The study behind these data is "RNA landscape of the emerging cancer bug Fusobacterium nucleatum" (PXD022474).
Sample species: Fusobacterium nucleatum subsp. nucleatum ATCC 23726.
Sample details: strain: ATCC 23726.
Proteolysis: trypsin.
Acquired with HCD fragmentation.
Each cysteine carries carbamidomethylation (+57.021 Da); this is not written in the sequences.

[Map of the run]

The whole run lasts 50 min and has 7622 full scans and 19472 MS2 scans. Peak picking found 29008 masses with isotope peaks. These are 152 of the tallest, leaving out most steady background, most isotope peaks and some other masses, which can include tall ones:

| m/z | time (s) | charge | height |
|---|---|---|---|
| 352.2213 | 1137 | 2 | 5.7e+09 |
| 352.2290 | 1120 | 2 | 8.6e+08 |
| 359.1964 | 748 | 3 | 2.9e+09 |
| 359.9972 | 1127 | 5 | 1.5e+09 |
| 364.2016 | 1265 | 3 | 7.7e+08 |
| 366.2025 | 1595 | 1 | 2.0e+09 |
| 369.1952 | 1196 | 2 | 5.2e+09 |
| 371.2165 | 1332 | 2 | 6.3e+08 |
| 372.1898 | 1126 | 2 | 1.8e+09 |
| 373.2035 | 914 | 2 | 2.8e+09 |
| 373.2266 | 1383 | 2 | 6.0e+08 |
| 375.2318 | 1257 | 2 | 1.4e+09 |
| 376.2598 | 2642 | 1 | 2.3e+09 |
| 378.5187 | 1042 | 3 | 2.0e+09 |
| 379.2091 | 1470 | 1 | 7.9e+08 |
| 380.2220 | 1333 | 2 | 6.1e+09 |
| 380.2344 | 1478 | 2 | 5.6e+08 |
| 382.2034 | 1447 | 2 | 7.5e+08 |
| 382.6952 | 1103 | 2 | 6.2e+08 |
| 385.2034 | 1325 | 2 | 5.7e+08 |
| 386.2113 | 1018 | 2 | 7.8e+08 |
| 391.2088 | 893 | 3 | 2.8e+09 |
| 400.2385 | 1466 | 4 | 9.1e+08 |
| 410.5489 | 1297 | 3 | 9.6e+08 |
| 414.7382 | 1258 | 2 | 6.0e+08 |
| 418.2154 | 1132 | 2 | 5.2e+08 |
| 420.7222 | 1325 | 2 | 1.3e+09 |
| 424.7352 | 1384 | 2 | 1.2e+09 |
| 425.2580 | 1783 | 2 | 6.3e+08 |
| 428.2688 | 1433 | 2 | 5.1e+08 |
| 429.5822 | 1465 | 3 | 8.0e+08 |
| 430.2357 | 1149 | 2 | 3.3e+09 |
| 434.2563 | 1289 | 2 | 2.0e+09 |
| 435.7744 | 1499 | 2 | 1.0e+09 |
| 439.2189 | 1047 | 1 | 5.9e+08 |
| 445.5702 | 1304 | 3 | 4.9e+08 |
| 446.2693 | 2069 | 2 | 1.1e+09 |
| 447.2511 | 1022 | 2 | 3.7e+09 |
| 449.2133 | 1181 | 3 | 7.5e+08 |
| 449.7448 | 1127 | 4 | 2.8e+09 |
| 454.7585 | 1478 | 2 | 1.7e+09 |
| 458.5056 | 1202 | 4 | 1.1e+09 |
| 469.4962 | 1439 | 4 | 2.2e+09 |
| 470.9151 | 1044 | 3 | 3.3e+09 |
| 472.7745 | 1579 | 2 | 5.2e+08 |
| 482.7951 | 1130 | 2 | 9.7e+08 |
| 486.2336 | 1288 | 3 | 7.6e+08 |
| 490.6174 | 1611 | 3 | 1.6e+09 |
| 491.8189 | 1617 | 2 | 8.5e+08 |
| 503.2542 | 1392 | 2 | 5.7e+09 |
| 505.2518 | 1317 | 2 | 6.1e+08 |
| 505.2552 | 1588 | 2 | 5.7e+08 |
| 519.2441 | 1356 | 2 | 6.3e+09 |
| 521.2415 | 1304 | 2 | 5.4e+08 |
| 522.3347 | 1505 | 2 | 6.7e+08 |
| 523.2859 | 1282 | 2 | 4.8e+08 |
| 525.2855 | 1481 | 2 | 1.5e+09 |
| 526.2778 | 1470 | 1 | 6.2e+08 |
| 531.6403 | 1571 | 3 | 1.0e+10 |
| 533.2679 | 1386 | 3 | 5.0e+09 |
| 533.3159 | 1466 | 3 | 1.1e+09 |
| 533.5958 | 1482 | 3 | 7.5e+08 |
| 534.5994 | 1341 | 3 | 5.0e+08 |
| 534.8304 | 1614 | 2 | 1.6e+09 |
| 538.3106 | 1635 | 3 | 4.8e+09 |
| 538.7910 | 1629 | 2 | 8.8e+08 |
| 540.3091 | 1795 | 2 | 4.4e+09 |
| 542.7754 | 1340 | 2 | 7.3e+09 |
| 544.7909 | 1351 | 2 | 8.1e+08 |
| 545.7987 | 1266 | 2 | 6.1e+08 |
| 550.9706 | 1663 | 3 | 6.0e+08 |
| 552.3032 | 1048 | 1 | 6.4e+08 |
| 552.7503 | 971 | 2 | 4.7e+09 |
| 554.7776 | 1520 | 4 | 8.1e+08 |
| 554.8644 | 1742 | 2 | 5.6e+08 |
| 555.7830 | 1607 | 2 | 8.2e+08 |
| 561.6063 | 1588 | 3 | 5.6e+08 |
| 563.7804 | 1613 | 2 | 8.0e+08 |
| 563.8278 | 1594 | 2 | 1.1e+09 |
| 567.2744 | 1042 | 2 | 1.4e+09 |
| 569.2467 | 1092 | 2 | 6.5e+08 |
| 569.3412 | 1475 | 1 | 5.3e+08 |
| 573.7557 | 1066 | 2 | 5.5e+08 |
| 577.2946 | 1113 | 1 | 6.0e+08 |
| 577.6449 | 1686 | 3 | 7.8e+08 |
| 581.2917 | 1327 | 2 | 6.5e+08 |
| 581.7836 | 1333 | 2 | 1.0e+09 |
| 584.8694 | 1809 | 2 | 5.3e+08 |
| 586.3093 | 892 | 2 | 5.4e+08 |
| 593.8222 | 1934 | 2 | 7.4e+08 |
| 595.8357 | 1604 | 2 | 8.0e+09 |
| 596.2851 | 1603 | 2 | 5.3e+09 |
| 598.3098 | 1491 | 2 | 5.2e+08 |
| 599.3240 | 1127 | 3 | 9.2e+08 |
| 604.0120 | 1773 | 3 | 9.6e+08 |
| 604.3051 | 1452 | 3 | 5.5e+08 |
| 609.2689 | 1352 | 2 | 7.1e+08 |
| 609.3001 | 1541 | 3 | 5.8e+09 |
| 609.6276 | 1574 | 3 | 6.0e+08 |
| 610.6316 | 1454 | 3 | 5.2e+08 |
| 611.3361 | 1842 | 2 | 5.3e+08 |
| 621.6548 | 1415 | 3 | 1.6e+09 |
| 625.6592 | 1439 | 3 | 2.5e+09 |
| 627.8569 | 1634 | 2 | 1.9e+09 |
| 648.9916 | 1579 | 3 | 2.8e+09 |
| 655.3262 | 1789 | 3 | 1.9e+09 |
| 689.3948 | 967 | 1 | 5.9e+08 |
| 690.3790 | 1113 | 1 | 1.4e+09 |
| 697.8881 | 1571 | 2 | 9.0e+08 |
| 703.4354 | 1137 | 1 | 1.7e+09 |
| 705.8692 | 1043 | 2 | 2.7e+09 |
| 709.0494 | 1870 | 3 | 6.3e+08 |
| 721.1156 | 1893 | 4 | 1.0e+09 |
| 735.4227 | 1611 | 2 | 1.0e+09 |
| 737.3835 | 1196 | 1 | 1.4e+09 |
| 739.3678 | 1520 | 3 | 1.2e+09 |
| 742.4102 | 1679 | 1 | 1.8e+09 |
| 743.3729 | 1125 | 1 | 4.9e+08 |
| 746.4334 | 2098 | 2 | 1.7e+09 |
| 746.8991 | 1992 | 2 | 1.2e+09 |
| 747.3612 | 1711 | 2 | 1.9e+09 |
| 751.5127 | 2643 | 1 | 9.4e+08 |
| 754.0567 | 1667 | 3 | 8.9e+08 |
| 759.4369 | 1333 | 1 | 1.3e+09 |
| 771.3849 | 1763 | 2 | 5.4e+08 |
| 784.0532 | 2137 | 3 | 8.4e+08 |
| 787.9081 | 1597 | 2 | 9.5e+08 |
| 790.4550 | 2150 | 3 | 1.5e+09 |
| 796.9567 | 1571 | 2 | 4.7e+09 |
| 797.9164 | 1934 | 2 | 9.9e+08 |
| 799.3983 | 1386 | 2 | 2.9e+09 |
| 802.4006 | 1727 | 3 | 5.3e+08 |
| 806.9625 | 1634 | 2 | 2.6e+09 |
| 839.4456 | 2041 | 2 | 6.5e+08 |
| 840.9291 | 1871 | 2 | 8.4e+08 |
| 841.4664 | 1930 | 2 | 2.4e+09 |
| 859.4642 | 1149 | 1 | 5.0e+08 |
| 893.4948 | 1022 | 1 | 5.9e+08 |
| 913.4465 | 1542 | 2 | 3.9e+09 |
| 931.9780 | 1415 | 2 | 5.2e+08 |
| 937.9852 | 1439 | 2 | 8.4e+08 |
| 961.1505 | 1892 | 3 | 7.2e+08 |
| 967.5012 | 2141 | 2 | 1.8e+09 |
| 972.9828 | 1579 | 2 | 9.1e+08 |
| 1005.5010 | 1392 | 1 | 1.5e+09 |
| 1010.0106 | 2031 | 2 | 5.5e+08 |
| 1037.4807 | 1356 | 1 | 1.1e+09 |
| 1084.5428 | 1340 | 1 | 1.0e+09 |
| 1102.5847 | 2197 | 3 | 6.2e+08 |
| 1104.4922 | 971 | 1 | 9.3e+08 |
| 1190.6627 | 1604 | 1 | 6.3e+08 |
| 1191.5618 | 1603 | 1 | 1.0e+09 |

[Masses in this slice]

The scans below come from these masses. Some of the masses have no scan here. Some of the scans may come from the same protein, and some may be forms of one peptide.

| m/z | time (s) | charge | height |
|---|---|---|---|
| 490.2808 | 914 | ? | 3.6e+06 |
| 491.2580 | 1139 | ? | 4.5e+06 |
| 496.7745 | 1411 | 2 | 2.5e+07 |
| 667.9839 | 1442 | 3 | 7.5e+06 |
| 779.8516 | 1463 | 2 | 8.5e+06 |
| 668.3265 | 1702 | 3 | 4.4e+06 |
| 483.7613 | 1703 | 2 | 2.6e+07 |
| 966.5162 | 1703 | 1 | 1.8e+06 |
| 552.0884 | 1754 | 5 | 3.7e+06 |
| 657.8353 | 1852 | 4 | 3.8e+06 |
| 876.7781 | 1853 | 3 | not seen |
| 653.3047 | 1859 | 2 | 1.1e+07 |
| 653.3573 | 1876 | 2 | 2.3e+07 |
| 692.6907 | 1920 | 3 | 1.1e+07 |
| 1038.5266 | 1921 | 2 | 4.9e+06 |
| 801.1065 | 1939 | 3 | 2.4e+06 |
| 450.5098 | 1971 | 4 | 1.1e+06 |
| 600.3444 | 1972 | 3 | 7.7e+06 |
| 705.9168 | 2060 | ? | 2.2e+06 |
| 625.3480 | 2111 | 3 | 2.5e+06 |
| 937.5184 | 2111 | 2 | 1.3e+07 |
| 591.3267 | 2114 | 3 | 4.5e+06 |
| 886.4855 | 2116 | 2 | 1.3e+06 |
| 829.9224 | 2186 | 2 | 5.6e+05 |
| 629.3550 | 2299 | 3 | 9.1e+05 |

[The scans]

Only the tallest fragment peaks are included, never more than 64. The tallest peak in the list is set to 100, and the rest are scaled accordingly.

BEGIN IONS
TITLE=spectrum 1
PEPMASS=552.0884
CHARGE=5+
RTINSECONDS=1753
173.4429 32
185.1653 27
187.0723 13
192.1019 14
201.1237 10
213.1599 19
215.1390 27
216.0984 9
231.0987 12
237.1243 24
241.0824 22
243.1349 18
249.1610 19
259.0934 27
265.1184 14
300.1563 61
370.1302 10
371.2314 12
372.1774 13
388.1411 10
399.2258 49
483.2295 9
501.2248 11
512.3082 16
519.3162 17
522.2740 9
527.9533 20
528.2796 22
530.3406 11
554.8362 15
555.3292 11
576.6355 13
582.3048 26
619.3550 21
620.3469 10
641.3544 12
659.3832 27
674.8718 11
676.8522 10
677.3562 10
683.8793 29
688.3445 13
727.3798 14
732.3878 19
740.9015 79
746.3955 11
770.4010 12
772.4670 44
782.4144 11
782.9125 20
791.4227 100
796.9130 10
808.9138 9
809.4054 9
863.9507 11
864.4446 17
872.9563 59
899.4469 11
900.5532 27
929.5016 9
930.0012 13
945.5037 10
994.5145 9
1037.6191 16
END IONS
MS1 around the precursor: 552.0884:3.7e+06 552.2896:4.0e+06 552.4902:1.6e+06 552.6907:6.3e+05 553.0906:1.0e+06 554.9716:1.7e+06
Best hit: ADIVIEEEIYTNEEAHKIENLRK
Probability correct: 0.99
Lower-ranked matches: none close
Source protein: Threonine/alanine tRNA ligase second additional domain protein (HMPREF0397_2077, D5RFU2)
Identified fragments: y13^2 791.4227, y12^2 740.9015, b3 300.1563, y14^2 872.9563, b4 399.2258, y6 772.4670, y11^2 683.8793, int(EE) 259.0934, int(IV-CO) 185.1653, int(IE-CO) 215.1390, y5 659.3832, y7 900.5532, y14^3 582.3048, int(YT-CO) 237.1243, int(EE-H2O) 241.0824, y10^2 619.3550, y13^3 527.9533, y13-NH3^2 782.9125, int(IV) 213.1599, y12-NH3^2 732.3878, int(IE) 243.1349, y14-NH3^2 864.4446, y8^2 519.3162, y8 1037.6191, b5 512.3082, y9^2 554.8362, int(YT) 265.1184, y15^2 isotope 930.0012, b2 187.0723, int(IEE) 372.1774, a4 371.2314, b7 770.4010, int(EE-CO) 231.0987, b6 641.3544, y4 530.3406, y13-H2O^2 782.4144, int(IEEE) 501.2248, y14-H2O^2 863.9507, y11-H2O^2 674.8718, b8 899.4469, y15^2 929.5016, int(TN) 216.0984, b9-H2O 994.5145

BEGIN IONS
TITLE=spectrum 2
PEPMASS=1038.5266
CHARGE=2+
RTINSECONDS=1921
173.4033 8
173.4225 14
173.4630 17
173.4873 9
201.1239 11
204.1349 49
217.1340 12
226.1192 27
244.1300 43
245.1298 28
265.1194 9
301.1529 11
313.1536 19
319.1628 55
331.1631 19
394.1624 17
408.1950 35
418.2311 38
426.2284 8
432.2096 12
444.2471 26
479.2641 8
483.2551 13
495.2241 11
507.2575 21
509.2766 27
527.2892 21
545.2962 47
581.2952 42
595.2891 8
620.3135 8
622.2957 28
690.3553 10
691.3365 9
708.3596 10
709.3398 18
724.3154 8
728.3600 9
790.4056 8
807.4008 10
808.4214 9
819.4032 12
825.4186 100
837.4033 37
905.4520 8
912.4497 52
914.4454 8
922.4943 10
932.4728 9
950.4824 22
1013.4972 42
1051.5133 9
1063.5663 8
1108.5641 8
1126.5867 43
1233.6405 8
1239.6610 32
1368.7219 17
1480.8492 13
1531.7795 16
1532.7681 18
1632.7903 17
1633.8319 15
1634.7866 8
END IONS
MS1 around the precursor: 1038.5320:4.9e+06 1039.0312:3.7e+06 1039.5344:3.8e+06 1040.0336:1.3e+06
Best hit: ISDKTYEILTSPFYVDGK
Probability correct: 0.99
Lower-ranked matches: none close
Source protein: Threonine/alanine tRNA ligase second additional domain protein (HMPREF0397_2077, D5RFU2)
Identified fragments: y7 825.4186, y3 319.1628, y8 912.4497, y2 204.1349, b5 545.2962, int(DK) 244.1300, y10 1126.5867, y9 1013.4972, y5 581.2952, y4 418.2311, b7 837.4033, int(PFY) 408.1950, y11 1239.6610, int(PF) 245.1298, b4 444.2471, b8 950.4824, y9^2 507.2575, b5-H2O 527.2892, int(SDK) 331.1631, int(SDK-H2O) 313.1536, int(TYE) 394.1624, y12 1368.7219, y13 1531.7795, int(PF-CO) 217.1340, int(SDKT) 432.2096, y3-H2O 301.1529, int(SPFY) 495.2241, b2 201.1239, y7-H2O 807.4008, a8 922.4943, b6 708.3596, b6-H2O 690.3553, y6 728.3600, b6-NH3 691.3365, int(TY) 265.1194, b8-H2O 932.4728, b9 1063.5663, y10-H2O 1108.5641, b11-H2O 1233.6405

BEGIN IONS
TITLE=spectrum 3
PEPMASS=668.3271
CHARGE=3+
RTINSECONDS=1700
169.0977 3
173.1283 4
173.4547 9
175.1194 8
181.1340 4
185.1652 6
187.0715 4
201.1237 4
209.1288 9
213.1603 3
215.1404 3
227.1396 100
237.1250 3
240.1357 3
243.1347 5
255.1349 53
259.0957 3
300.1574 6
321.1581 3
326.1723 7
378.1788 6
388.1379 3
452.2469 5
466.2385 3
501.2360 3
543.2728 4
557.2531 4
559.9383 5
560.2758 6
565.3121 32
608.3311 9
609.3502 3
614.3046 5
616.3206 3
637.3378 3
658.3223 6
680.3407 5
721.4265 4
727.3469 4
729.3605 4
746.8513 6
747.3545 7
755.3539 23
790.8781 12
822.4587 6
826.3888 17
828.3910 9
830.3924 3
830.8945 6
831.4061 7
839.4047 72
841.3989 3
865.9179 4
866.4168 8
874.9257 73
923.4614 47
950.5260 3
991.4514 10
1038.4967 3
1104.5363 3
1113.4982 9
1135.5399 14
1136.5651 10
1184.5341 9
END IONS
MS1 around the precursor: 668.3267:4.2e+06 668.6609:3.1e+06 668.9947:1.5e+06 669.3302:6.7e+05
Best hit: ADIVIEEEIYTNEEAHK
Probability correct: 0.70
Lower-ranked matches: none close
Source protein: Threonine/alanine tRNA ligase second additional domain protein (HMPREF0397_2077, D5RFU2), if the peptide is right
Identified fragments: y8 991.4514, y7 828.3910, b3 300.1574, b2 187.0715, y6 727.3469, y9 1104.5363, y4-H2O 466.2385

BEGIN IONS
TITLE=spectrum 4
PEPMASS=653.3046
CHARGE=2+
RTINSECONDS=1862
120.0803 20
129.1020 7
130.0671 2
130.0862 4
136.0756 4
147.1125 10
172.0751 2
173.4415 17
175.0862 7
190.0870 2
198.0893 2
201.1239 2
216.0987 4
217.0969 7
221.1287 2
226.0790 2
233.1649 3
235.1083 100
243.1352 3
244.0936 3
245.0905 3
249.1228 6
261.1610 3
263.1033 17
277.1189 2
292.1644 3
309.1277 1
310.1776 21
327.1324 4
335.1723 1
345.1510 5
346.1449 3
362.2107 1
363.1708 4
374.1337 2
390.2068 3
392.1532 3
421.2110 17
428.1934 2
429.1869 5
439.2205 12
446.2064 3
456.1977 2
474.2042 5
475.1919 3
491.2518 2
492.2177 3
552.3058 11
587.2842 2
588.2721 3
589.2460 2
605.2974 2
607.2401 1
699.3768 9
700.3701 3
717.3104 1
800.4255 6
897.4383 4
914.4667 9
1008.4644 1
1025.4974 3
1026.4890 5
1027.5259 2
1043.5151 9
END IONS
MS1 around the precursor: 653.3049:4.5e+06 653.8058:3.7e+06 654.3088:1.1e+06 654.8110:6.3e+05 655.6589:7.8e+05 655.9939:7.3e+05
Best hit: DFENTFIEYK
Probability correct: 0.99
Lower-ranked matches: none close
Source protein: Threonine/alanine tRNA ligase second additional domain protein (HMPREF0397_2077, D5RFU2)
Identified fragments: a2 235.1083, y2 310.1776, F immonium 120.0803, y3-H2O 421.2110, b2 263.1033, y3 439.2205, y4 552.3058, y1 147.1125, y5 699.3768, y7 914.4667, y8 1043.5151, y1-H2O 129.1020, y6 800.4255, int(TF) 249.1228, y8-NH3 1026.4890, y7-NH3 897.4383, y1-NH3 130.0862, Y immonium 136.0756, int(NTF) 363.1708, int(NT) 216.0987, int(IE) 243.1352, b2-H2O 245.0905, int(FI) 261.1610, int(FIE) 390.2068, y2-H2O 292.1644, int(FI-CO) 233.1649, y8-H2O 1025.4974, b3 392.1532, int(EN) 244.0936, int(FE) 277.1189, int(TF-CO) 221.1287, y9-NH3^2 587.2842, int(TFIE) 491.2518, int(NT-H2O) 198.0893, b3-H2O 374.1337, int(TFI) 362.2107, b5 607.2401

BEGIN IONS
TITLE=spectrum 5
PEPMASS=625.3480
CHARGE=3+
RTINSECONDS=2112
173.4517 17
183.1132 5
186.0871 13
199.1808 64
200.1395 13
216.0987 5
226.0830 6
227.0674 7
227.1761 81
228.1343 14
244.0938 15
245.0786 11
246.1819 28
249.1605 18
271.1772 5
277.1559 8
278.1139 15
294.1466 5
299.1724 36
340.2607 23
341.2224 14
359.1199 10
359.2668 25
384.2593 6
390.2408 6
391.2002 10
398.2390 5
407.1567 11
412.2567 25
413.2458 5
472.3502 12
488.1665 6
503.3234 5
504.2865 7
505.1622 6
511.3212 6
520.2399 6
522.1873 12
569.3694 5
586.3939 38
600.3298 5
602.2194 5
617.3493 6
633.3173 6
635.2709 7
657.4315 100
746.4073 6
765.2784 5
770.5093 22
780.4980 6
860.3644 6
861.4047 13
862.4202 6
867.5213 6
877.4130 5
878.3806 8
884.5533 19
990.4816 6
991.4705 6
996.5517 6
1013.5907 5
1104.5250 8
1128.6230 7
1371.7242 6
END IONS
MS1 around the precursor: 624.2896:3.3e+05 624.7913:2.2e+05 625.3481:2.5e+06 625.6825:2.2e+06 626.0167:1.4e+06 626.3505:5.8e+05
Best hit: ILIYNEDENLANILVK
Probability correct: 0.99
Lower-ranked matches: none close
Source protein: Threonine/alanine tRNA ligase second additional domain protein (HMPREF0397_2077, D5RFU2)
Identified fragments: y6 657.4315, b2 227.1761, a2 199.1808, y5 586.3939, int(NLA) 299.1724, y2 246.1819, int(LANI) 412.2567, y3 359.2668, b3 340.2607, y7 770.5093, y8 884.5533, int(IY-CO) 249.1605, int(NE) 244.0938, int(YN) 278.1139, int(NL) 228.1343, int(AN) 186.0871, int(NL-CO) 200.1395, int(YNED) 522.1873, y4 472.3502, int(YNE) 407.1567, int(ED) 245.0786, int(NED) 359.1199, int(IYN) 391.2002, int(IY) 277.1559, b9 1104.5250, int(ED-H2O) 227.0674, y10 1128.6230, int(LIYN) 504.2865, int(IYNE) 520.2399, int(NE-H2O) 226.0830, b6 746.4073, int(NEDE) 488.1665, b8 990.4816, y12 1371.7242, int(LIY) 390.2408, y5-NH3 569.3694, int(NE-CO) 216.0987, b4 503.3234

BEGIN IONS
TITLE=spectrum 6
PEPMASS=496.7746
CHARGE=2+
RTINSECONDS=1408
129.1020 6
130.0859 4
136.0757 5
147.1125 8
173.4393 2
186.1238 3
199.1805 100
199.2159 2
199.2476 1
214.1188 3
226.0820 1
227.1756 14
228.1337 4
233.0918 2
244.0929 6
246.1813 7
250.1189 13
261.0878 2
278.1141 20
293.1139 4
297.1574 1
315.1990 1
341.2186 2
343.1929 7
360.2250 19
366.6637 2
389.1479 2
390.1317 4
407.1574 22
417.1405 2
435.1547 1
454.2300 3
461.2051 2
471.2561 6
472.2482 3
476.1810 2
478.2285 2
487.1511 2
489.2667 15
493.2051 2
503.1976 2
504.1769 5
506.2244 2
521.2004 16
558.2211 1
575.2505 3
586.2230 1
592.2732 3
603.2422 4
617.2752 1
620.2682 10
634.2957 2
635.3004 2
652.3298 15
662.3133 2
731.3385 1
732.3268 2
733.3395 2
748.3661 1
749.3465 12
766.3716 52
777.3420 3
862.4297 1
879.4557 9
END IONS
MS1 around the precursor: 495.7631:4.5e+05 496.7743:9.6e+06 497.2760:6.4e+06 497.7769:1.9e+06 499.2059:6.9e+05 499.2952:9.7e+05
Best hit: LINYENVK
Probability correct: 0.90
Lower-ranked matches: IINYENVK (0.10)
Mass alone cannot separate the I and L versions.
Source protein: Threonine/alanine tRNA ligase second additional domain protein (HMPREF0397_2077, D5RFU2)
Identified fragments for the first candidate: a2 199.1805, y6 766.3716, int(NYE) 407.1574, int(NY) 278.1141, y3 360.2250, int(NYEN) 521.2004, y5 652.3298, y4 489.2667, b2 227.1756, int(NY-CO) 250.1189, y6-NH3 749.3465, y7 879.4557, y1 147.1125, y2 246.1813, y4-H2O 471.2561, int(EN) 244.0929, y1-H2O 129.1020, Y immonium 136.0757, int(YE) 293.1139, int(IN) 228.1337, y1-NH3 130.0859, int(NV-CO) 186.1238, int(NV) 214.1188, int(YENV) 506.2244, b3 341.2186, int(NYE-H2O) 389.1479, y5-NH3 635.3004, y7-NH3 862.4297, int(EN-H2O) 226.0820, y6-H2O 748.3661

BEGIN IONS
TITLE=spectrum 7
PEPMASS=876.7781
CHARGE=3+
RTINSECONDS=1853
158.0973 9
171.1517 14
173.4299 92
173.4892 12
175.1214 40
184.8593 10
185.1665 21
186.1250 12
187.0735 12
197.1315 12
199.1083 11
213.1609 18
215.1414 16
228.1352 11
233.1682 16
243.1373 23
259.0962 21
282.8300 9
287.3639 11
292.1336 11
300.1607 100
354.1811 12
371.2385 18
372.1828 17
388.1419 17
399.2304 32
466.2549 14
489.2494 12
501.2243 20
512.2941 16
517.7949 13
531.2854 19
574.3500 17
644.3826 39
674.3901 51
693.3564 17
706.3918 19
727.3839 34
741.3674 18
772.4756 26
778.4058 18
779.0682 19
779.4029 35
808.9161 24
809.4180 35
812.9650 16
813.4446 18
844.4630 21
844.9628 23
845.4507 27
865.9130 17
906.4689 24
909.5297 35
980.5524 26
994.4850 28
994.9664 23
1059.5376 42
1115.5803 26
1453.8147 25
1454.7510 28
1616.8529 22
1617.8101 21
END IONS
Against scan 1, this peptide measures about 128.09 Da lighter. The peaks in common include that scan's b2, b3 and b4. Shifted by that mass, divided by the ion's charge: scan 1's y5 to 531.2854 (y4 here), y6 to 644.3826 (y5 here), y7 to 772.4756 (y6 here), y8 to 909.5297 (y7 here), y13^2 to 727.3839 (y12^2 here).
Best hit: ADIVIEEEIYTNEEAHKIENLR
Probability correct: 0.99
Lower-ranked matches: none close
Source protein: Threonine/alanine tRNA ligase second additional domain protein (HMPREF0397_2077, D5RFU2)
Identified fragments: b3 300.1607, y1 175.1214, y5 644.3826, y7 909.5297, y13^2 isotope 809.4180, y12^2 727.3839, b4 399.2304, y16^2 994.4850, y6 772.4756, y18^2 1115.5803, y13^2 808.9161, y13 1616.8529, int(IEEE) 501.2243, y4 531.2854, int(IEE) 372.1828, int(EEE) 388.1419, b2 187.0735, y1-NH3 158.0973

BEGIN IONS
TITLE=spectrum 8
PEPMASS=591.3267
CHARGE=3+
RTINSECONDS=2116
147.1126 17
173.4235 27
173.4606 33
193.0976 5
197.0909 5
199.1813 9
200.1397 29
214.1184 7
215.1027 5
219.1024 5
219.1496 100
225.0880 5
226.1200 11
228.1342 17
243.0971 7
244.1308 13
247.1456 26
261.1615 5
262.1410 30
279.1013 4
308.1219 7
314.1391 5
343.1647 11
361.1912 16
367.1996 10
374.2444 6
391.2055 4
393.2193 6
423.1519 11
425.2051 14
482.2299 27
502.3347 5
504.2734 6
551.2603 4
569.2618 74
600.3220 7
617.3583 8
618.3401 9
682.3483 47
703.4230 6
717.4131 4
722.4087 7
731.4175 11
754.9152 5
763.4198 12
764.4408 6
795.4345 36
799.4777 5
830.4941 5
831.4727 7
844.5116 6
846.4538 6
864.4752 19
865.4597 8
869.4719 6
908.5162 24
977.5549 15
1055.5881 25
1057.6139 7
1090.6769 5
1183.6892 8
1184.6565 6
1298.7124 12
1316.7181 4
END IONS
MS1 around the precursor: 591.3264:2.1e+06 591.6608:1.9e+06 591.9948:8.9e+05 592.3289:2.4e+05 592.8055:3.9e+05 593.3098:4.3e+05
Best hit: FVNLDKFLLLSGYDK
Probability correct: 0.99
Lower-ranked matches: none close
Source protein: Threonine/alanine tRNA ligase second additional domain protein (HMPREF0397_2077, D5RFU2)
Identified fragments: a2 219.1496, y5 569.2618, y6 682.3483, y7 795.4345, y2 262.1410, y4 482.2299, b2 247.1456, y9 1055.5881, y8 908.5162, b7 864.4752, y1 147.1126, b3 361.1912, b8 977.5549, y3 425.2051, y2-H2O 244.1308, y11 1298.7124, y13^2 763.4198, int(SGYD) 423.1519, int(NLD) 343.1647, y10 1183.6892, b7-H2O 846.4538, int(FLL) 374.2444, int(FL) 261.1615, y13-NH3^2 754.9152, int(YD) 279.1013

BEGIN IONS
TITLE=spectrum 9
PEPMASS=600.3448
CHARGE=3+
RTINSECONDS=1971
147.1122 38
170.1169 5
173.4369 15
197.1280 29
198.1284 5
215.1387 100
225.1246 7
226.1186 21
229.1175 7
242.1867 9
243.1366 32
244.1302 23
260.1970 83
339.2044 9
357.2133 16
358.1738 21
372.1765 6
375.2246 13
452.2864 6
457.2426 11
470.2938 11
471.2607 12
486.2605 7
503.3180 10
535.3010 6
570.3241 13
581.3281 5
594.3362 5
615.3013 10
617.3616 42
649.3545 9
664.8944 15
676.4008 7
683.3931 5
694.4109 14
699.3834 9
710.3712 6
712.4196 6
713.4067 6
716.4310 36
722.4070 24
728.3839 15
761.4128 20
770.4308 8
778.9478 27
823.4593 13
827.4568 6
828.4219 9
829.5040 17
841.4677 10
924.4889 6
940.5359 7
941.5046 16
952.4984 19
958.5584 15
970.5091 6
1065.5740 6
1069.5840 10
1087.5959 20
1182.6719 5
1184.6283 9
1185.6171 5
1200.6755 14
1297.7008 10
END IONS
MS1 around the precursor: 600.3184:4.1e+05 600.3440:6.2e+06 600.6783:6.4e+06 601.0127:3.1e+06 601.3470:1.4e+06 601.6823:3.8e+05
Best hit: EIIDKLEELVNKDIK
Probability correct: 0.99
Lower-ranked matches: none close
Source protein: Threonine/alanine tRNA ligase second additional domain protein (HMPREF0397_2077, D5RFU2)
Identified fragments: a2 215.1387, y2 260.1970, y5 617.3616, y1 147.1122, y6 716.4310, b2 243.1366, y13^2 778.9478, y12^2 722.4070, int(DK) 244.1302, int(NKD) 358.1738, b13-H2O^2 761.4128, y9 1087.5959, b8-H2O 952.4984, y3-H2O 357.2133, y11^2 664.8944, y8 958.5584, b6-H2O 694.4109, y10 1200.6755, b7-H2O 823.4593, y3 375.2246, int(VNKD) 457.2426, int(IIDK) 470.2938, y4 503.3180, b7 841.4677, y9-H2O 1069.5840, y2-H2O 242.1867, b2-H2O 225.1246, int(ID) 229.1175, y8-H2O 940.5359, int(LEE) 372.1765, b8 970.5091, y12-H2O^2 713.4067, b9-H2O 1065.5740, y9-H2O^2 535.3010, b6 712.4196, prec-H2O^3 594.3362, b5-H2O 581.3281, b10 1182.6719

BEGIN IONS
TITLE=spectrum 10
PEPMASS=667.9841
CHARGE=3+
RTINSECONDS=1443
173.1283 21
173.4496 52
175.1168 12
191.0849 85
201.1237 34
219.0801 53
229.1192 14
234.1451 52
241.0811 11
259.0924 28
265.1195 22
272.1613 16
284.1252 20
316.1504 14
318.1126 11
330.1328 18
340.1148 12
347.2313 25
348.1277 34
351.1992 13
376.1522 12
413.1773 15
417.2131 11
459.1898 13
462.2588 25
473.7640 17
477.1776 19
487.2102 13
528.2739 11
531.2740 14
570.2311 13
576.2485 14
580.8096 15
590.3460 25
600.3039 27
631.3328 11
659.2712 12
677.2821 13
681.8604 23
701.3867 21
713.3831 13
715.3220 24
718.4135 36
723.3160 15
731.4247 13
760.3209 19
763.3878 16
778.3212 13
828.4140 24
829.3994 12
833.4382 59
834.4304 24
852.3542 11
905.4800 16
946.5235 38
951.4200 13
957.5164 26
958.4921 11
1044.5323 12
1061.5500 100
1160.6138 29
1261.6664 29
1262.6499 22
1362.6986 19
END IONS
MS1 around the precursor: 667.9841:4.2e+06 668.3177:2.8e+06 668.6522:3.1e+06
Best hit: M(ox)AEEYTTVDLDQKDISK
Probability correct: 0.99
Lower-ranked matches: none close
Source protein: Threonine/alanine tRNA ligase second additional domain protein (HMPREF0397_2077, D5RFU2)
Identified fragments: y9 1061.5500, a2 191.0849, y7 833.4382, b2 219.0801, y2 234.1451, y8 946.5235, y6 718.4135, int(TV) 201.1237, b3 348.1277, y10 1160.6138, y11 1261.6664, int(EE) 259.0924, y4 462.2588, y3 347.2313, y5 590.3460, y12^2 681.8604, int(YT) 265.1195, int(TV-CO) 173.1283, y6-NH3 701.3867, b3-CH4SO 284.1252, y12 1362.6986, int(AEE) 330.1328, y8^2 473.7640, y13^2 763.3878, y10^2 580.8096, y9^2 531.2740, int(TVD) 316.1504, int(DL) 229.1192, y6-NH3^2 351.1992, b7-CH4SO 778.3212, b6-CH4SO 677.2821, y9-NH3 1044.5323, y11^2 631.3328, int(EE-H2O) 241.0811

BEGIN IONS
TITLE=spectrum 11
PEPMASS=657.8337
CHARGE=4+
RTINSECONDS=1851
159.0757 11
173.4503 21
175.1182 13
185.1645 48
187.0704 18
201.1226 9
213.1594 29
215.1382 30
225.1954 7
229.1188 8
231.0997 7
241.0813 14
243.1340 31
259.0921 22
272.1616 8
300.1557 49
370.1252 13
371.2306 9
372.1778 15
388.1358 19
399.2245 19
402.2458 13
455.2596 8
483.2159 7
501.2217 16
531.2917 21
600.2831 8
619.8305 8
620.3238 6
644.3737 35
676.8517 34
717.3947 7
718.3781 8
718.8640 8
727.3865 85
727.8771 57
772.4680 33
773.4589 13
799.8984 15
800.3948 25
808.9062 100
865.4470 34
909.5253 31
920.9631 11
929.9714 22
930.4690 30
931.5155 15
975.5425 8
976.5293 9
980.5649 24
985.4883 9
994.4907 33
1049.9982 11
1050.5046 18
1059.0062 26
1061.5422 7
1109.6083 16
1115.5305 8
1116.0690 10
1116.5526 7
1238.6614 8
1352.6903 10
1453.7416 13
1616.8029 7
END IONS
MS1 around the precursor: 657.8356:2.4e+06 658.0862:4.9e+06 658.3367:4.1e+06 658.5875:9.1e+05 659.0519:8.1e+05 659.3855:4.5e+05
The same neutral mass as scan 7, in a different charge state and at about the same time. Recurring here: that scan's b4, y1, y4, y5, y6, y7, y13^2 and y16^2.
Best hit: ADIVIEEEIYTNEEAHKIENLR
Probability correct: 0.99
Lower-ranked matches: none close
Source protein: Threonine/alanine tRNA ligase second additional domain protein (HMPREF0397_2077, D5RFU2)
Identified fragments: y13^2 808.9062, b3 300.1557, int(IV-CO) 185.1645, y5 644.3737, y14^2 865.4470, y11^2 676.8517, y6 772.4680, y16^2 994.4907, y7 909.5253, int(IE) 243.1340, y15^2 isotope 930.4690, int(IE-CO) 215.1382, int(IV) 213.1594, y17^2 1059.0062, y13-NH3^2 800.3948, y8 980.5649, y15^2 929.9714, int(EE) 259.0921, y4 531.2917, b4 399.2245, int(EEE) 388.1358, b2 187.0704, y17-NH3^2 1050.5046, int(IEEE) 501.2217, y9 1109.6083, y13-H2O^2 799.8984, int(IEE) 372.1778, int(EE-H2O) 241.0813, int(EEE-H2O) 370.1252, y1 175.1182, y3 402.2458, y12 1453.7416, y15-H2O^2 920.9631, y17-H2O^2 1049.9982, a2 159.0757, y11 1352.6903, y16-H2O^2 985.4883, int(DI-CO) 201.1226, a4 371.2306, a3 272.1616, y10^2 619.8305, int(DI) 229.1188, y10 1238.6614, y12-H2O^2 718.3781, y12-NH3^2 718.8640, y13 1616.8029, int(EE-CO) 231.0997, y15^3 620.3238

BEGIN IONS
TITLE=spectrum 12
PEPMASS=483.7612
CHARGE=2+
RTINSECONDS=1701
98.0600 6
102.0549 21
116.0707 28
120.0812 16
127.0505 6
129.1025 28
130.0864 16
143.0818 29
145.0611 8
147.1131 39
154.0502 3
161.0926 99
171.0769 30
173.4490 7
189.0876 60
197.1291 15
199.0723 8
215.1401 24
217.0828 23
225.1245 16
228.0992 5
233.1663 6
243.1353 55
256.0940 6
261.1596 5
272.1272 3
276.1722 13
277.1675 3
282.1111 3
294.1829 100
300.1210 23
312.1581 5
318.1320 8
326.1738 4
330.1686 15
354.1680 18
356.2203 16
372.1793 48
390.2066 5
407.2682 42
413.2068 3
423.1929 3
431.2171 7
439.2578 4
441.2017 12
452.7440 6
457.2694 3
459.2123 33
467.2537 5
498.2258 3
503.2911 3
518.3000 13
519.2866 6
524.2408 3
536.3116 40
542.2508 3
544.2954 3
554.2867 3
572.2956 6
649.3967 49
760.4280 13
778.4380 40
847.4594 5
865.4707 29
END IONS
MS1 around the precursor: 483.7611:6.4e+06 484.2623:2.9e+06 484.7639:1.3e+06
Best hit: TSEIEIFK
Probability correct: 0.99
Lower-ranked matches: none close
Source protein: Threonine/alanine tRNA ligase second additional domain protein (HMPREF0397_2077, D5RFU2)
Identified fragments: y2 294.1829, a2 161.0926, b2 189.0876, int(EI) 243.1353, y5 649.3967, int(EIE) 372.1793, y3 407.2682, y6 778.4380, y4 536.3116, y1 147.1131, int(SEIE) 459.2123, b2-H2O 171.0769, y7 865.4707, y1-H2O 129.1025, int(EI-CO) 215.1401, int(SE) 217.0828, b3-H2O 300.1210, E immonium 102.0549, int(EIE-H2O) 354.1680, F immonium 120.0812, y1-NH3 130.0864, int(IEI) 356.2203, int(EI-H2O) 225.1245, int(SEI) 330.1686, y4-H2O 518.3000, y2-H2O 276.1722, y6-H2O 760.4280, int(SE-H2O) 199.0723, b3 318.1320, b4 431.2171, int(IF-CO) 233.1663, y4-NH3 519.2866, int(IF) 261.1596, int(SEI-H2O) 312.1581, int(EIF) 390.2066, y7-H2O 847.4594, b5-H2O 542.2508, b4-H2O 413.2068, int(IEIF) 503.2911

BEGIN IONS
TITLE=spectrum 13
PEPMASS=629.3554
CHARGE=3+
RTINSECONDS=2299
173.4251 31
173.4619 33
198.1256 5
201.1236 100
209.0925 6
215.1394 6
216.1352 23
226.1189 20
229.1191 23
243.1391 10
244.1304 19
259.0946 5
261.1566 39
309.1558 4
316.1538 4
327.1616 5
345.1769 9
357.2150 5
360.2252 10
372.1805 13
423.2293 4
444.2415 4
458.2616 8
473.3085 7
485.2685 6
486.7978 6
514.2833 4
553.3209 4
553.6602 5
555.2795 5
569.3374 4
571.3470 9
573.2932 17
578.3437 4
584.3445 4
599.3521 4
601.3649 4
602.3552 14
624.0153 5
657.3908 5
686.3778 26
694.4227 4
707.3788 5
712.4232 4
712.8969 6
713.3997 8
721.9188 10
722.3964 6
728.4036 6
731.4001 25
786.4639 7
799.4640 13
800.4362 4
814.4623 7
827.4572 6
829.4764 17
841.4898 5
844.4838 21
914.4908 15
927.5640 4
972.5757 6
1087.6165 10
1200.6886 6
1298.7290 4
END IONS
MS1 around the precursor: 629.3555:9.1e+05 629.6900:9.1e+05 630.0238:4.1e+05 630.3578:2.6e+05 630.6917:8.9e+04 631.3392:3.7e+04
Best hit: DISKEIIDKLEELVNK
Probability correct: 0.99
Lower-ranked matches: none close
Source protein: Threonine/alanine tRNA ligase second additional domain protein (HMPREF0397_2077, D5RFU2)
Identified fragments: a2 201.1236, y2 261.1566, b6 686.3778, y6 731.4001, b2 229.1191, int(SK) 216.1352, y7 844.4838, y2-NH3 244.1304, b5 573.2932, y14^2 829.4764, b8 914.4908, y5 602.3552, b7 799.4640, int(LEE) 372.1805, y3 360.2252, y9 1087.6165, y12^2 721.9188, int(SKE) 345.1769, y12-NH3^2 713.3997, int(ISKE) 458.2616, y4 473.3085, y8^2 486.7978, y8 972.5757, y7-NH3 827.4572, y12-H2O^2 712.8969, y10 1200.6886, y11^2 657.3908, b5-H2O 555.2795, int(SK-H2O) 198.1256, b12^2 707.3788, y14^3 isotope 553.6602, int(IDK) 357.2150, int(EE) 259.0946, b10-H2O^2 569.3374, b4 444.2415, y14^3 553.3209, b10^2 578.3437, b3 316.1538, y5-H2O 584.3445

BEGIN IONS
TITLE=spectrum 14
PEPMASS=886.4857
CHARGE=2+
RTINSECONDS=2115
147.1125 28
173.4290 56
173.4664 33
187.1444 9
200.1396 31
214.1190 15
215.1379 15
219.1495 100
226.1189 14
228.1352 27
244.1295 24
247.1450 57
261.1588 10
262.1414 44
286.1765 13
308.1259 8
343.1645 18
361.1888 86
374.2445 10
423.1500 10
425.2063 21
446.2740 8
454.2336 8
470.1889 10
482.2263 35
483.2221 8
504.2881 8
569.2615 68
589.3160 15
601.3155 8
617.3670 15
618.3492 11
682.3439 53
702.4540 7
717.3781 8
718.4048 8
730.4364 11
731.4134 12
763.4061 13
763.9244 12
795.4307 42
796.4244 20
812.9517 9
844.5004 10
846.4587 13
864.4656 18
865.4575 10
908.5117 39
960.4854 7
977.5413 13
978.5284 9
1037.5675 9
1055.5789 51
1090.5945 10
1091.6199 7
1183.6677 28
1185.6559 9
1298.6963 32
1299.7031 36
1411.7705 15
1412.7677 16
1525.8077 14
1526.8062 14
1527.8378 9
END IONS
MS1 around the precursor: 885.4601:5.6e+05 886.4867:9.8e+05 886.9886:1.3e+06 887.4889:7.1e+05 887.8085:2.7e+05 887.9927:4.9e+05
The same neutral mass as scan 8, at another charge and at about the same time. The peaks in common include that scan's y5, y6, y7, y8, y9, y10, y11 and y13^2.
Best hit: FVNLDKFLLLSGYDK
Probability correct: 0.99
Lower-ranked matches: none close
Source protein: Threonine/alanine tRNA ligase second additional domain protein (HMPREF0397_2077, D5RFU2)
Identified fragments: a2 219.1495, b3 361.1888, y5 569.2615, b2 247.1450, y6 682.3439, y9 1055.5789, y2 262.1414, y7 795.4307, y8 908.5117, y11 isotope 1299.7031, y4 482.2263, y11 1298.6963, int(NL-CO) 200.1396, y10 1183.6677, y1 147.1125, int(NL) 228.1352, y2-H2O 244.1295, y3 425.2063, int(NLD) 343.1645, b7 864.4656, y12 isotope 1412.7677, y12 1411.7705, int(VN) 214.1190, y13 isotope 1526.8062, y13 1525.8077, b8 977.5413, b7-H2O 846.4587, y13^2 763.4061, int(FL) 261.1588, int(SGYD) 423.1500, int(FLL) 374.2445, y9-H2O 1037.5675, y14^2 812.9517, int(SGY) 308.1259

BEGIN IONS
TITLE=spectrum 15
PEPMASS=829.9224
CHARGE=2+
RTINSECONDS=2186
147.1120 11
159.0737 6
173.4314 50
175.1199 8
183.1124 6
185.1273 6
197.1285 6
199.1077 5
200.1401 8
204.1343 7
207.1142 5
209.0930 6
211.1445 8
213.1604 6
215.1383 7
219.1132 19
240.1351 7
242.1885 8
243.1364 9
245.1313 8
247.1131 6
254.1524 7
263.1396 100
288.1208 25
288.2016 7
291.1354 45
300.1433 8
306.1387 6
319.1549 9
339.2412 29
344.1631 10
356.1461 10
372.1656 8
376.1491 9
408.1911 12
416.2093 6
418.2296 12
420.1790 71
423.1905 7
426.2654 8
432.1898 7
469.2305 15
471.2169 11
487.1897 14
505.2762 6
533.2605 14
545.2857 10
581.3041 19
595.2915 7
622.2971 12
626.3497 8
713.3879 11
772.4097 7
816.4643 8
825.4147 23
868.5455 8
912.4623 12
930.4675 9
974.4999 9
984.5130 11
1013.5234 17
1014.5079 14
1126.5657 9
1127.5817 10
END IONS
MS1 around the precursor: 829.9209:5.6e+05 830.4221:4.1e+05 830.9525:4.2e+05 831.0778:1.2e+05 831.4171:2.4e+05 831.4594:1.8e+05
Against scan 2, this peptide measures about 417.21 Da lighter. Recurring here: scan 2's y2, y3, y4, y5, y7, y8 and y10. Shifted by that mass: that scan's b8 to 533.2605 (b4 here).
Best hit: (+26)-TYEILTSPFYVDGK
Probability correct: 0.85
Lower-ranked matches: none close
Source protein: Threonine/alanine tRNA ligase second additional domain protein (HMPREF0397_2077, D5RFU2)
Identified fragments: a2 263.1396, b3 420.1790, b2 291.1354, y7 825.4147, y5 581.3041, b4 533.2605, y8 912.4623, int(PFY) 408.1911, y4 418.2296, y1 147.1120, y10 1126.5657, y3 319.1549, y2 204.1343

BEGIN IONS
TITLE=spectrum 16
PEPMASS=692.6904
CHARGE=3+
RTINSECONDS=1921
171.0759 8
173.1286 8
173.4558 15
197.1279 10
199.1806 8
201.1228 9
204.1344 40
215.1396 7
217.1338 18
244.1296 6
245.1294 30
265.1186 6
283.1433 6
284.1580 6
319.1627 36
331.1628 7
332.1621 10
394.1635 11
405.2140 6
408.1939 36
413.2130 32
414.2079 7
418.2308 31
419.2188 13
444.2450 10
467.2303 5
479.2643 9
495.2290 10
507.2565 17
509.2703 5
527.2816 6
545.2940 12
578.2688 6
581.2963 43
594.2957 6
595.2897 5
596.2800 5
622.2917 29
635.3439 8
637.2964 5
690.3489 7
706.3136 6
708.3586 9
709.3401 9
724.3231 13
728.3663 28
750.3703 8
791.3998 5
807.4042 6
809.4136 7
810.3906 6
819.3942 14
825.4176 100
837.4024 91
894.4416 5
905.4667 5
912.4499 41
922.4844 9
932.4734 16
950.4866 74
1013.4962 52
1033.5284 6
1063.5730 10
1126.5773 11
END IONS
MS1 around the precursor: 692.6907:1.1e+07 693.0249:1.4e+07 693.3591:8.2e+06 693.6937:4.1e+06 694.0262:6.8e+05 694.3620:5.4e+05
Same neutral mass as scan 2, at another charge and at about the same time. The peaks in common include scan 2's y4, y5, y6, y7, y8, y9, y9^2 and y10.
Best hit: ISDKTYEILTSPFYVDGK
Probability correct: 0.99
Lower-ranked matches: none close
Source protein: Threonine/alanine tRNA ligase second additional domain protein (HMPREF0397_2077, D5RFU2)
Identified fragments: y7 825.4176, b7 837.4024, b8 950.4866, y9 1013.4962, y5 581.2963, y8 912.4499, y2 204.1344, y3 319.1627, int(PFY) 408.1939, y7^2 413.2130, y4 418.2308, int(PF) 245.1294, int(PFYVD) 622.2917, y6 728.3663, int(PF-CO) 217.1338, y9^2 507.2565, b8-H2O 932.4734, b7-H2O 819.3942, b5 545.2940, int(TYE) 394.1635, y10 1126.5773, int(SPF) 332.1621, int(LT-H2O) 197.1279, b4 444.2450, b9 1063.5730, int(SPFY) 495.2290, b6 708.3586, b2 201.1228, a2 173.1286, int(LT) 215.1396, int(SDK) 331.1628, b6-H2O 690.3489, int(TY) 265.1186, y7-H2O 807.4042, b5-H2O 527.2816, int(DK) 244.1296, b8-NH3^2 467.2303, y8-H2O 894.4416

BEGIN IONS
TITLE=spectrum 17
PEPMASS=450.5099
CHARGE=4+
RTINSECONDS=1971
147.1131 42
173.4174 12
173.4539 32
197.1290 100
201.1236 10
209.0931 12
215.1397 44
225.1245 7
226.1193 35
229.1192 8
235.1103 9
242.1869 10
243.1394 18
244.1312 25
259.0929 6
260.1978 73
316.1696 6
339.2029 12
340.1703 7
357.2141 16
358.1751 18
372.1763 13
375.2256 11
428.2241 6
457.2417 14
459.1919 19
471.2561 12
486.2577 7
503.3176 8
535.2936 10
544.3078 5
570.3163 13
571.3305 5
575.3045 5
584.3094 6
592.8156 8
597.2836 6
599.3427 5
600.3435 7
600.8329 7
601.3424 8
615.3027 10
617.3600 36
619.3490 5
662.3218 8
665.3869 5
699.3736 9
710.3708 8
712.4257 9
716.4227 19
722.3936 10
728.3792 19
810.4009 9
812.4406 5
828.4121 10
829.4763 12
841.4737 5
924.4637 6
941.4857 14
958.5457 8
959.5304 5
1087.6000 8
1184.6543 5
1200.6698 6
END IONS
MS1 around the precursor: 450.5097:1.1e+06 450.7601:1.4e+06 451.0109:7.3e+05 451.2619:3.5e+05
The same neutral mass as scan 9, at another charge and at about the same time. The peaks in common include scan 9's y3, y4, y5, y6, y8, y9, y10 and y12^2.
Best hit: EIIDKLEELVNKDIK
Probability correct: 0.99
Lower-ranked matches: none close
Source protein: Threonine/alanine tRNA ligase second additional domain protein (HMPREF0397_2077, D5RFU2)
Identified fragments: y2 260.1978, a2 215.1397, y1 147.1131, y5 617.3600, y6 716.4227, int(NKD) 358.1751, y3-H2O 357.2141, int(VNKD) 457.2417, int(LEE) 372.1763, int(NKDI) 471.2561, y3 375.2256, y12^2 722.3936, y2-H2O 242.1869, y9-H2O^2 535.2936, b6 712.4257, y9 1087.6000, y8 958.5457, y4 503.3176, b2-H2O 225.1245, int(DKLE) 486.2577, y5-NH3 600.3435, y10 1200.6698, b5 599.3427, b7 841.4737, y9^2 544.3078

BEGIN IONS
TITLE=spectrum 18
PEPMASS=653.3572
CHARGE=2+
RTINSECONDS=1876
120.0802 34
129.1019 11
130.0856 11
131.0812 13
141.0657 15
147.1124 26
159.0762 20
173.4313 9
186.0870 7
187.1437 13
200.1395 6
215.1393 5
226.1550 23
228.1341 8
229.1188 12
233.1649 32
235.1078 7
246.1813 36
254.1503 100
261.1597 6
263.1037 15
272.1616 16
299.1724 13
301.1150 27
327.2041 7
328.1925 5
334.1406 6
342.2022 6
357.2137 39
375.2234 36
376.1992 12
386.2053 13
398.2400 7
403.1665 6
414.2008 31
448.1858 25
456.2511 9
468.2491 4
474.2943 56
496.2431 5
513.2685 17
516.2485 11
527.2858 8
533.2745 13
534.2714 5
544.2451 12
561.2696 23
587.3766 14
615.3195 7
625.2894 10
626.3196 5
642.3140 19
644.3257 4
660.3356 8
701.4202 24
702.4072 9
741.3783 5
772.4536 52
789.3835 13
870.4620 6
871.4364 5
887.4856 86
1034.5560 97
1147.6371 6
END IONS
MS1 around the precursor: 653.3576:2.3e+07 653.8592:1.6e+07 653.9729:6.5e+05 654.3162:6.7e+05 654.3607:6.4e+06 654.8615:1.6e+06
Best hit: GTIFDANIVEVK
Probability correct: 0.99
Lower-ranked matches: none close
Source protein: Threonine/alanine tRNA ligase second additional domain protein (HMPREF0397_2077, D5RFU2)
Identified fragments: b3-H2O 254.1503, y9 1034.5560, y8 887.4856, y4 474.2943, y7 772.4536, y3-H2O 357.2137, y3 375.2234, y2 246.1813, F immonium 120.0802, int(IF-CO) 233.1649, int(DANI) 414.2008, int(DAN) 301.1150, y1 147.1124, int(FDAN) 448.1858, y6 701.4202, b2 159.0762, b3 272.1616, b2-H2O 141.0657, int(FD) 263.1037, y5 587.3766, int(ANI) 299.1724, a2 131.0812, int(TI-CO) 187.1437, int(VE) 229.1188, y1-NH3 130.0856, b5-H2O 516.2485, y1-H2O 129.1019, int(NI) 228.1341, int(AN) 186.0870, int(NIV) 327.2041, int(ANIV) 398.2400, int(FD-CO) 235.1078, int(FDA) 334.1406, y10 1147.6371, int(NI-CO) 200.1395, int(IF) 261.1597, int(IVE) 342.2022, y8-NH3 870.4620, int(TI) 215.1393

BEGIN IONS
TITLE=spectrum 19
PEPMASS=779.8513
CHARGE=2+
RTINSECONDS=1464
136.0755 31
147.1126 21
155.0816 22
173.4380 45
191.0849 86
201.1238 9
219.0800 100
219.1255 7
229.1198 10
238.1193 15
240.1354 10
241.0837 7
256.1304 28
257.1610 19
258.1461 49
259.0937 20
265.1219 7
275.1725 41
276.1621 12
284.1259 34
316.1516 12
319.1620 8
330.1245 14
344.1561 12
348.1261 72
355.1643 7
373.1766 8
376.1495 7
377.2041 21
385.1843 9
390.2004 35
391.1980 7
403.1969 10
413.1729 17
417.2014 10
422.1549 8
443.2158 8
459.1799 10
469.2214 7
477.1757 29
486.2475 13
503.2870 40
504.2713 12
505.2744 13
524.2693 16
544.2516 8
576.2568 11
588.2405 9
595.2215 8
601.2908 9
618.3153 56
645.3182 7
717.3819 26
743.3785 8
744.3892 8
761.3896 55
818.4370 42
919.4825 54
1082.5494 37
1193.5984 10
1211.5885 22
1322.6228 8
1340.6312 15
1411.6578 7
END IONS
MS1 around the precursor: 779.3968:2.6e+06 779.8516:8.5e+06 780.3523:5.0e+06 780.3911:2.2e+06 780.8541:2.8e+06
Relative to scan 10, this peptide measures about 443.24 Da lighter. Shared peaks include scan 10's b2 and b3. Moved by the same mass: that scan's y6 to 275.1725 (y2 here), y7 to 390.2004 (y3 here), y8 to 503.2870 (y4 here), y9 to 618.3153 (y5 here), y10 to 717.3819 (y6 here).
Best hit: M(ox)AEEYTTVDLDQK
Probability correct: 0.99
Lower-ranked matches: none close
Source protein: Threonine/alanine tRNA ligase second additional domain protein (HMPREF0397_2077, D5RFU2)
Identified fragments: b2 219.0800, a2 191.0849, b3 348.1261, y5 618.3153, y8 919.4825, y2-NH3 258.1461, y7 818.4370, y2 275.1725, y4 503.2870, y9 1082.5494, y3 390.2004, b3-CH4SO 284.1259, Y immonium 136.0755, b4 477.1757, y6 717.3819, y10 1211.5885, b2-CH4SO 155.0816, y1 147.1126, int(EE) 259.0937, y2-H2O 257.1610, b4-CH4SO 413.1729, y11 1340.6312, int(TVD) 316.1516, y10-H2O 1193.5984, int(TTVD) 417.2014, int(DL) 229.1198, y5-NH3 601.2908, int(TV) 201.1238, y11-H2O 1322.6228, y3-NH3 373.1766, int(VDLD) 443.2158, int(EE-H2O) 241.0837, int(YT) 265.1219, y12 1411.6578

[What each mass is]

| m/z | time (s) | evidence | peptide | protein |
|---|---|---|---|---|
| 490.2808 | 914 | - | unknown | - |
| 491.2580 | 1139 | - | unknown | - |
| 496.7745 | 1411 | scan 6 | LINYENVK | Threonine/alanine tRNA ligase second additional domain protein (D5RFU2) |
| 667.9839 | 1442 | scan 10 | M(ox)AEEYTTVDLDQKDISK | Threonine/alanine tRNA ligase second additional domain protein (D5RFU2) |
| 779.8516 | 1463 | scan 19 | M(ox)AEEYTTVDLDQK | Threonine/alanine tRNA ligase second additional domain protein (D5RFU2) |
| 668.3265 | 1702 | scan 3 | ADIVIEEEIYTNEEAHK (uncertain) | Threonine/alanine tRNA ligase second additional domain protein (D5RFU2), if the peptide is right |
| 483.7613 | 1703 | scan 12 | TSEIEIFK | Threonine/alanine tRNA ligase second additional domain protein (D5RFU2) |
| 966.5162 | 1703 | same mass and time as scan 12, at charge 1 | TSEIEIFK | Threonine/alanine tRNA ligase second additional domain protein (D5RFU2) |
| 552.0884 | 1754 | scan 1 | ADIVIEEEIYTNEEAHKIENLRK | Threonine/alanine tRNA ligase second additional domain protein (D5RFU2) |
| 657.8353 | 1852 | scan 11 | ADIVIEEEIYTNEEAHKIENLR | Threonine/alanine tRNA ligase second additional domain protein (D5RFU2) |
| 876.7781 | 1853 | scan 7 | ADIVIEEEIYTNEEAHKIENLR | Threonine/alanine tRNA ligase second additional domain protein (D5RFU2) |
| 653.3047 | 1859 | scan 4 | DFENTFIEYK | Threonine/alanine tRNA ligase second additional domain protein (D5RFU2) |
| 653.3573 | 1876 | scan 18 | GTIFDANIVEVK | Threonine/alanine tRNA ligase second additional domain protein (D5RFU2) |
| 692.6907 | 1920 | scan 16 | ISDKTYEILTSPFYVDGK | Threonine/alanine tRNA ligase second additional domain protein (D5RFU2) |
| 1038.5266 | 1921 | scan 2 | ISDKTYEILTSPFYVDGK | Threonine/alanine tRNA ligase second additional domain protein (D5RFU2) |
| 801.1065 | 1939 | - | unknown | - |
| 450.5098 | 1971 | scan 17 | EIIDKLEELVNKDIK | Threonine/alanine tRNA ligase second additional domain protein (D5RFU2) |
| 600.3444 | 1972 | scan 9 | EIIDKLEELVNKDIK | Threonine/alanine tRNA ligase second additional domain protein (D5RFU2) |
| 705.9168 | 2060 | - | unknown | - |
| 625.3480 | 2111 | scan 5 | ILIYNEDENLANILVK | Threonine/alanine tRNA ligase second additional domain protein (D5RFU2) |
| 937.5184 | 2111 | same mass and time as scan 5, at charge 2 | ILIYNEDENLANILVK | Threonine/alanine tRNA ligase second additional domain protein (D5RFU2) |
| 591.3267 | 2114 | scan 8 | FVNLDKFLLLSGYDK | Threonine/alanine tRNA ligase second additional domain protein (D5RFU2) |
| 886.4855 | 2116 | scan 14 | FVNLDKFLLLSGYDK | Threonine/alanine tRNA ligase second additional domain protein (D5RFU2) |
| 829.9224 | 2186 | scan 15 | (+26)-TYEILTSPFYVDGK | Threonine/alanine tRNA ligase second additional domain protein (D5RFU2) |
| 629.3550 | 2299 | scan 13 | DISKEIIDKLEELVNK | Threonine/alanine tRNA ligase second additional domain protein (D5RFU2) |

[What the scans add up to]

- Scans 1, 2, 4, 5, 6, 7, 8, 9, 10, 11, 12, 13, 14, 15, 16, 17, 18 and 19: 14 peptides of Threonine/alanine tRNA ligase second additional domain protein (HMPREF0397_2077, D5RFU2). These scans cover residues 11-28, 36-47, 101-155, 186-201, 272-281 and 285-315 of its 373 residues. Scan 3 may belong here too.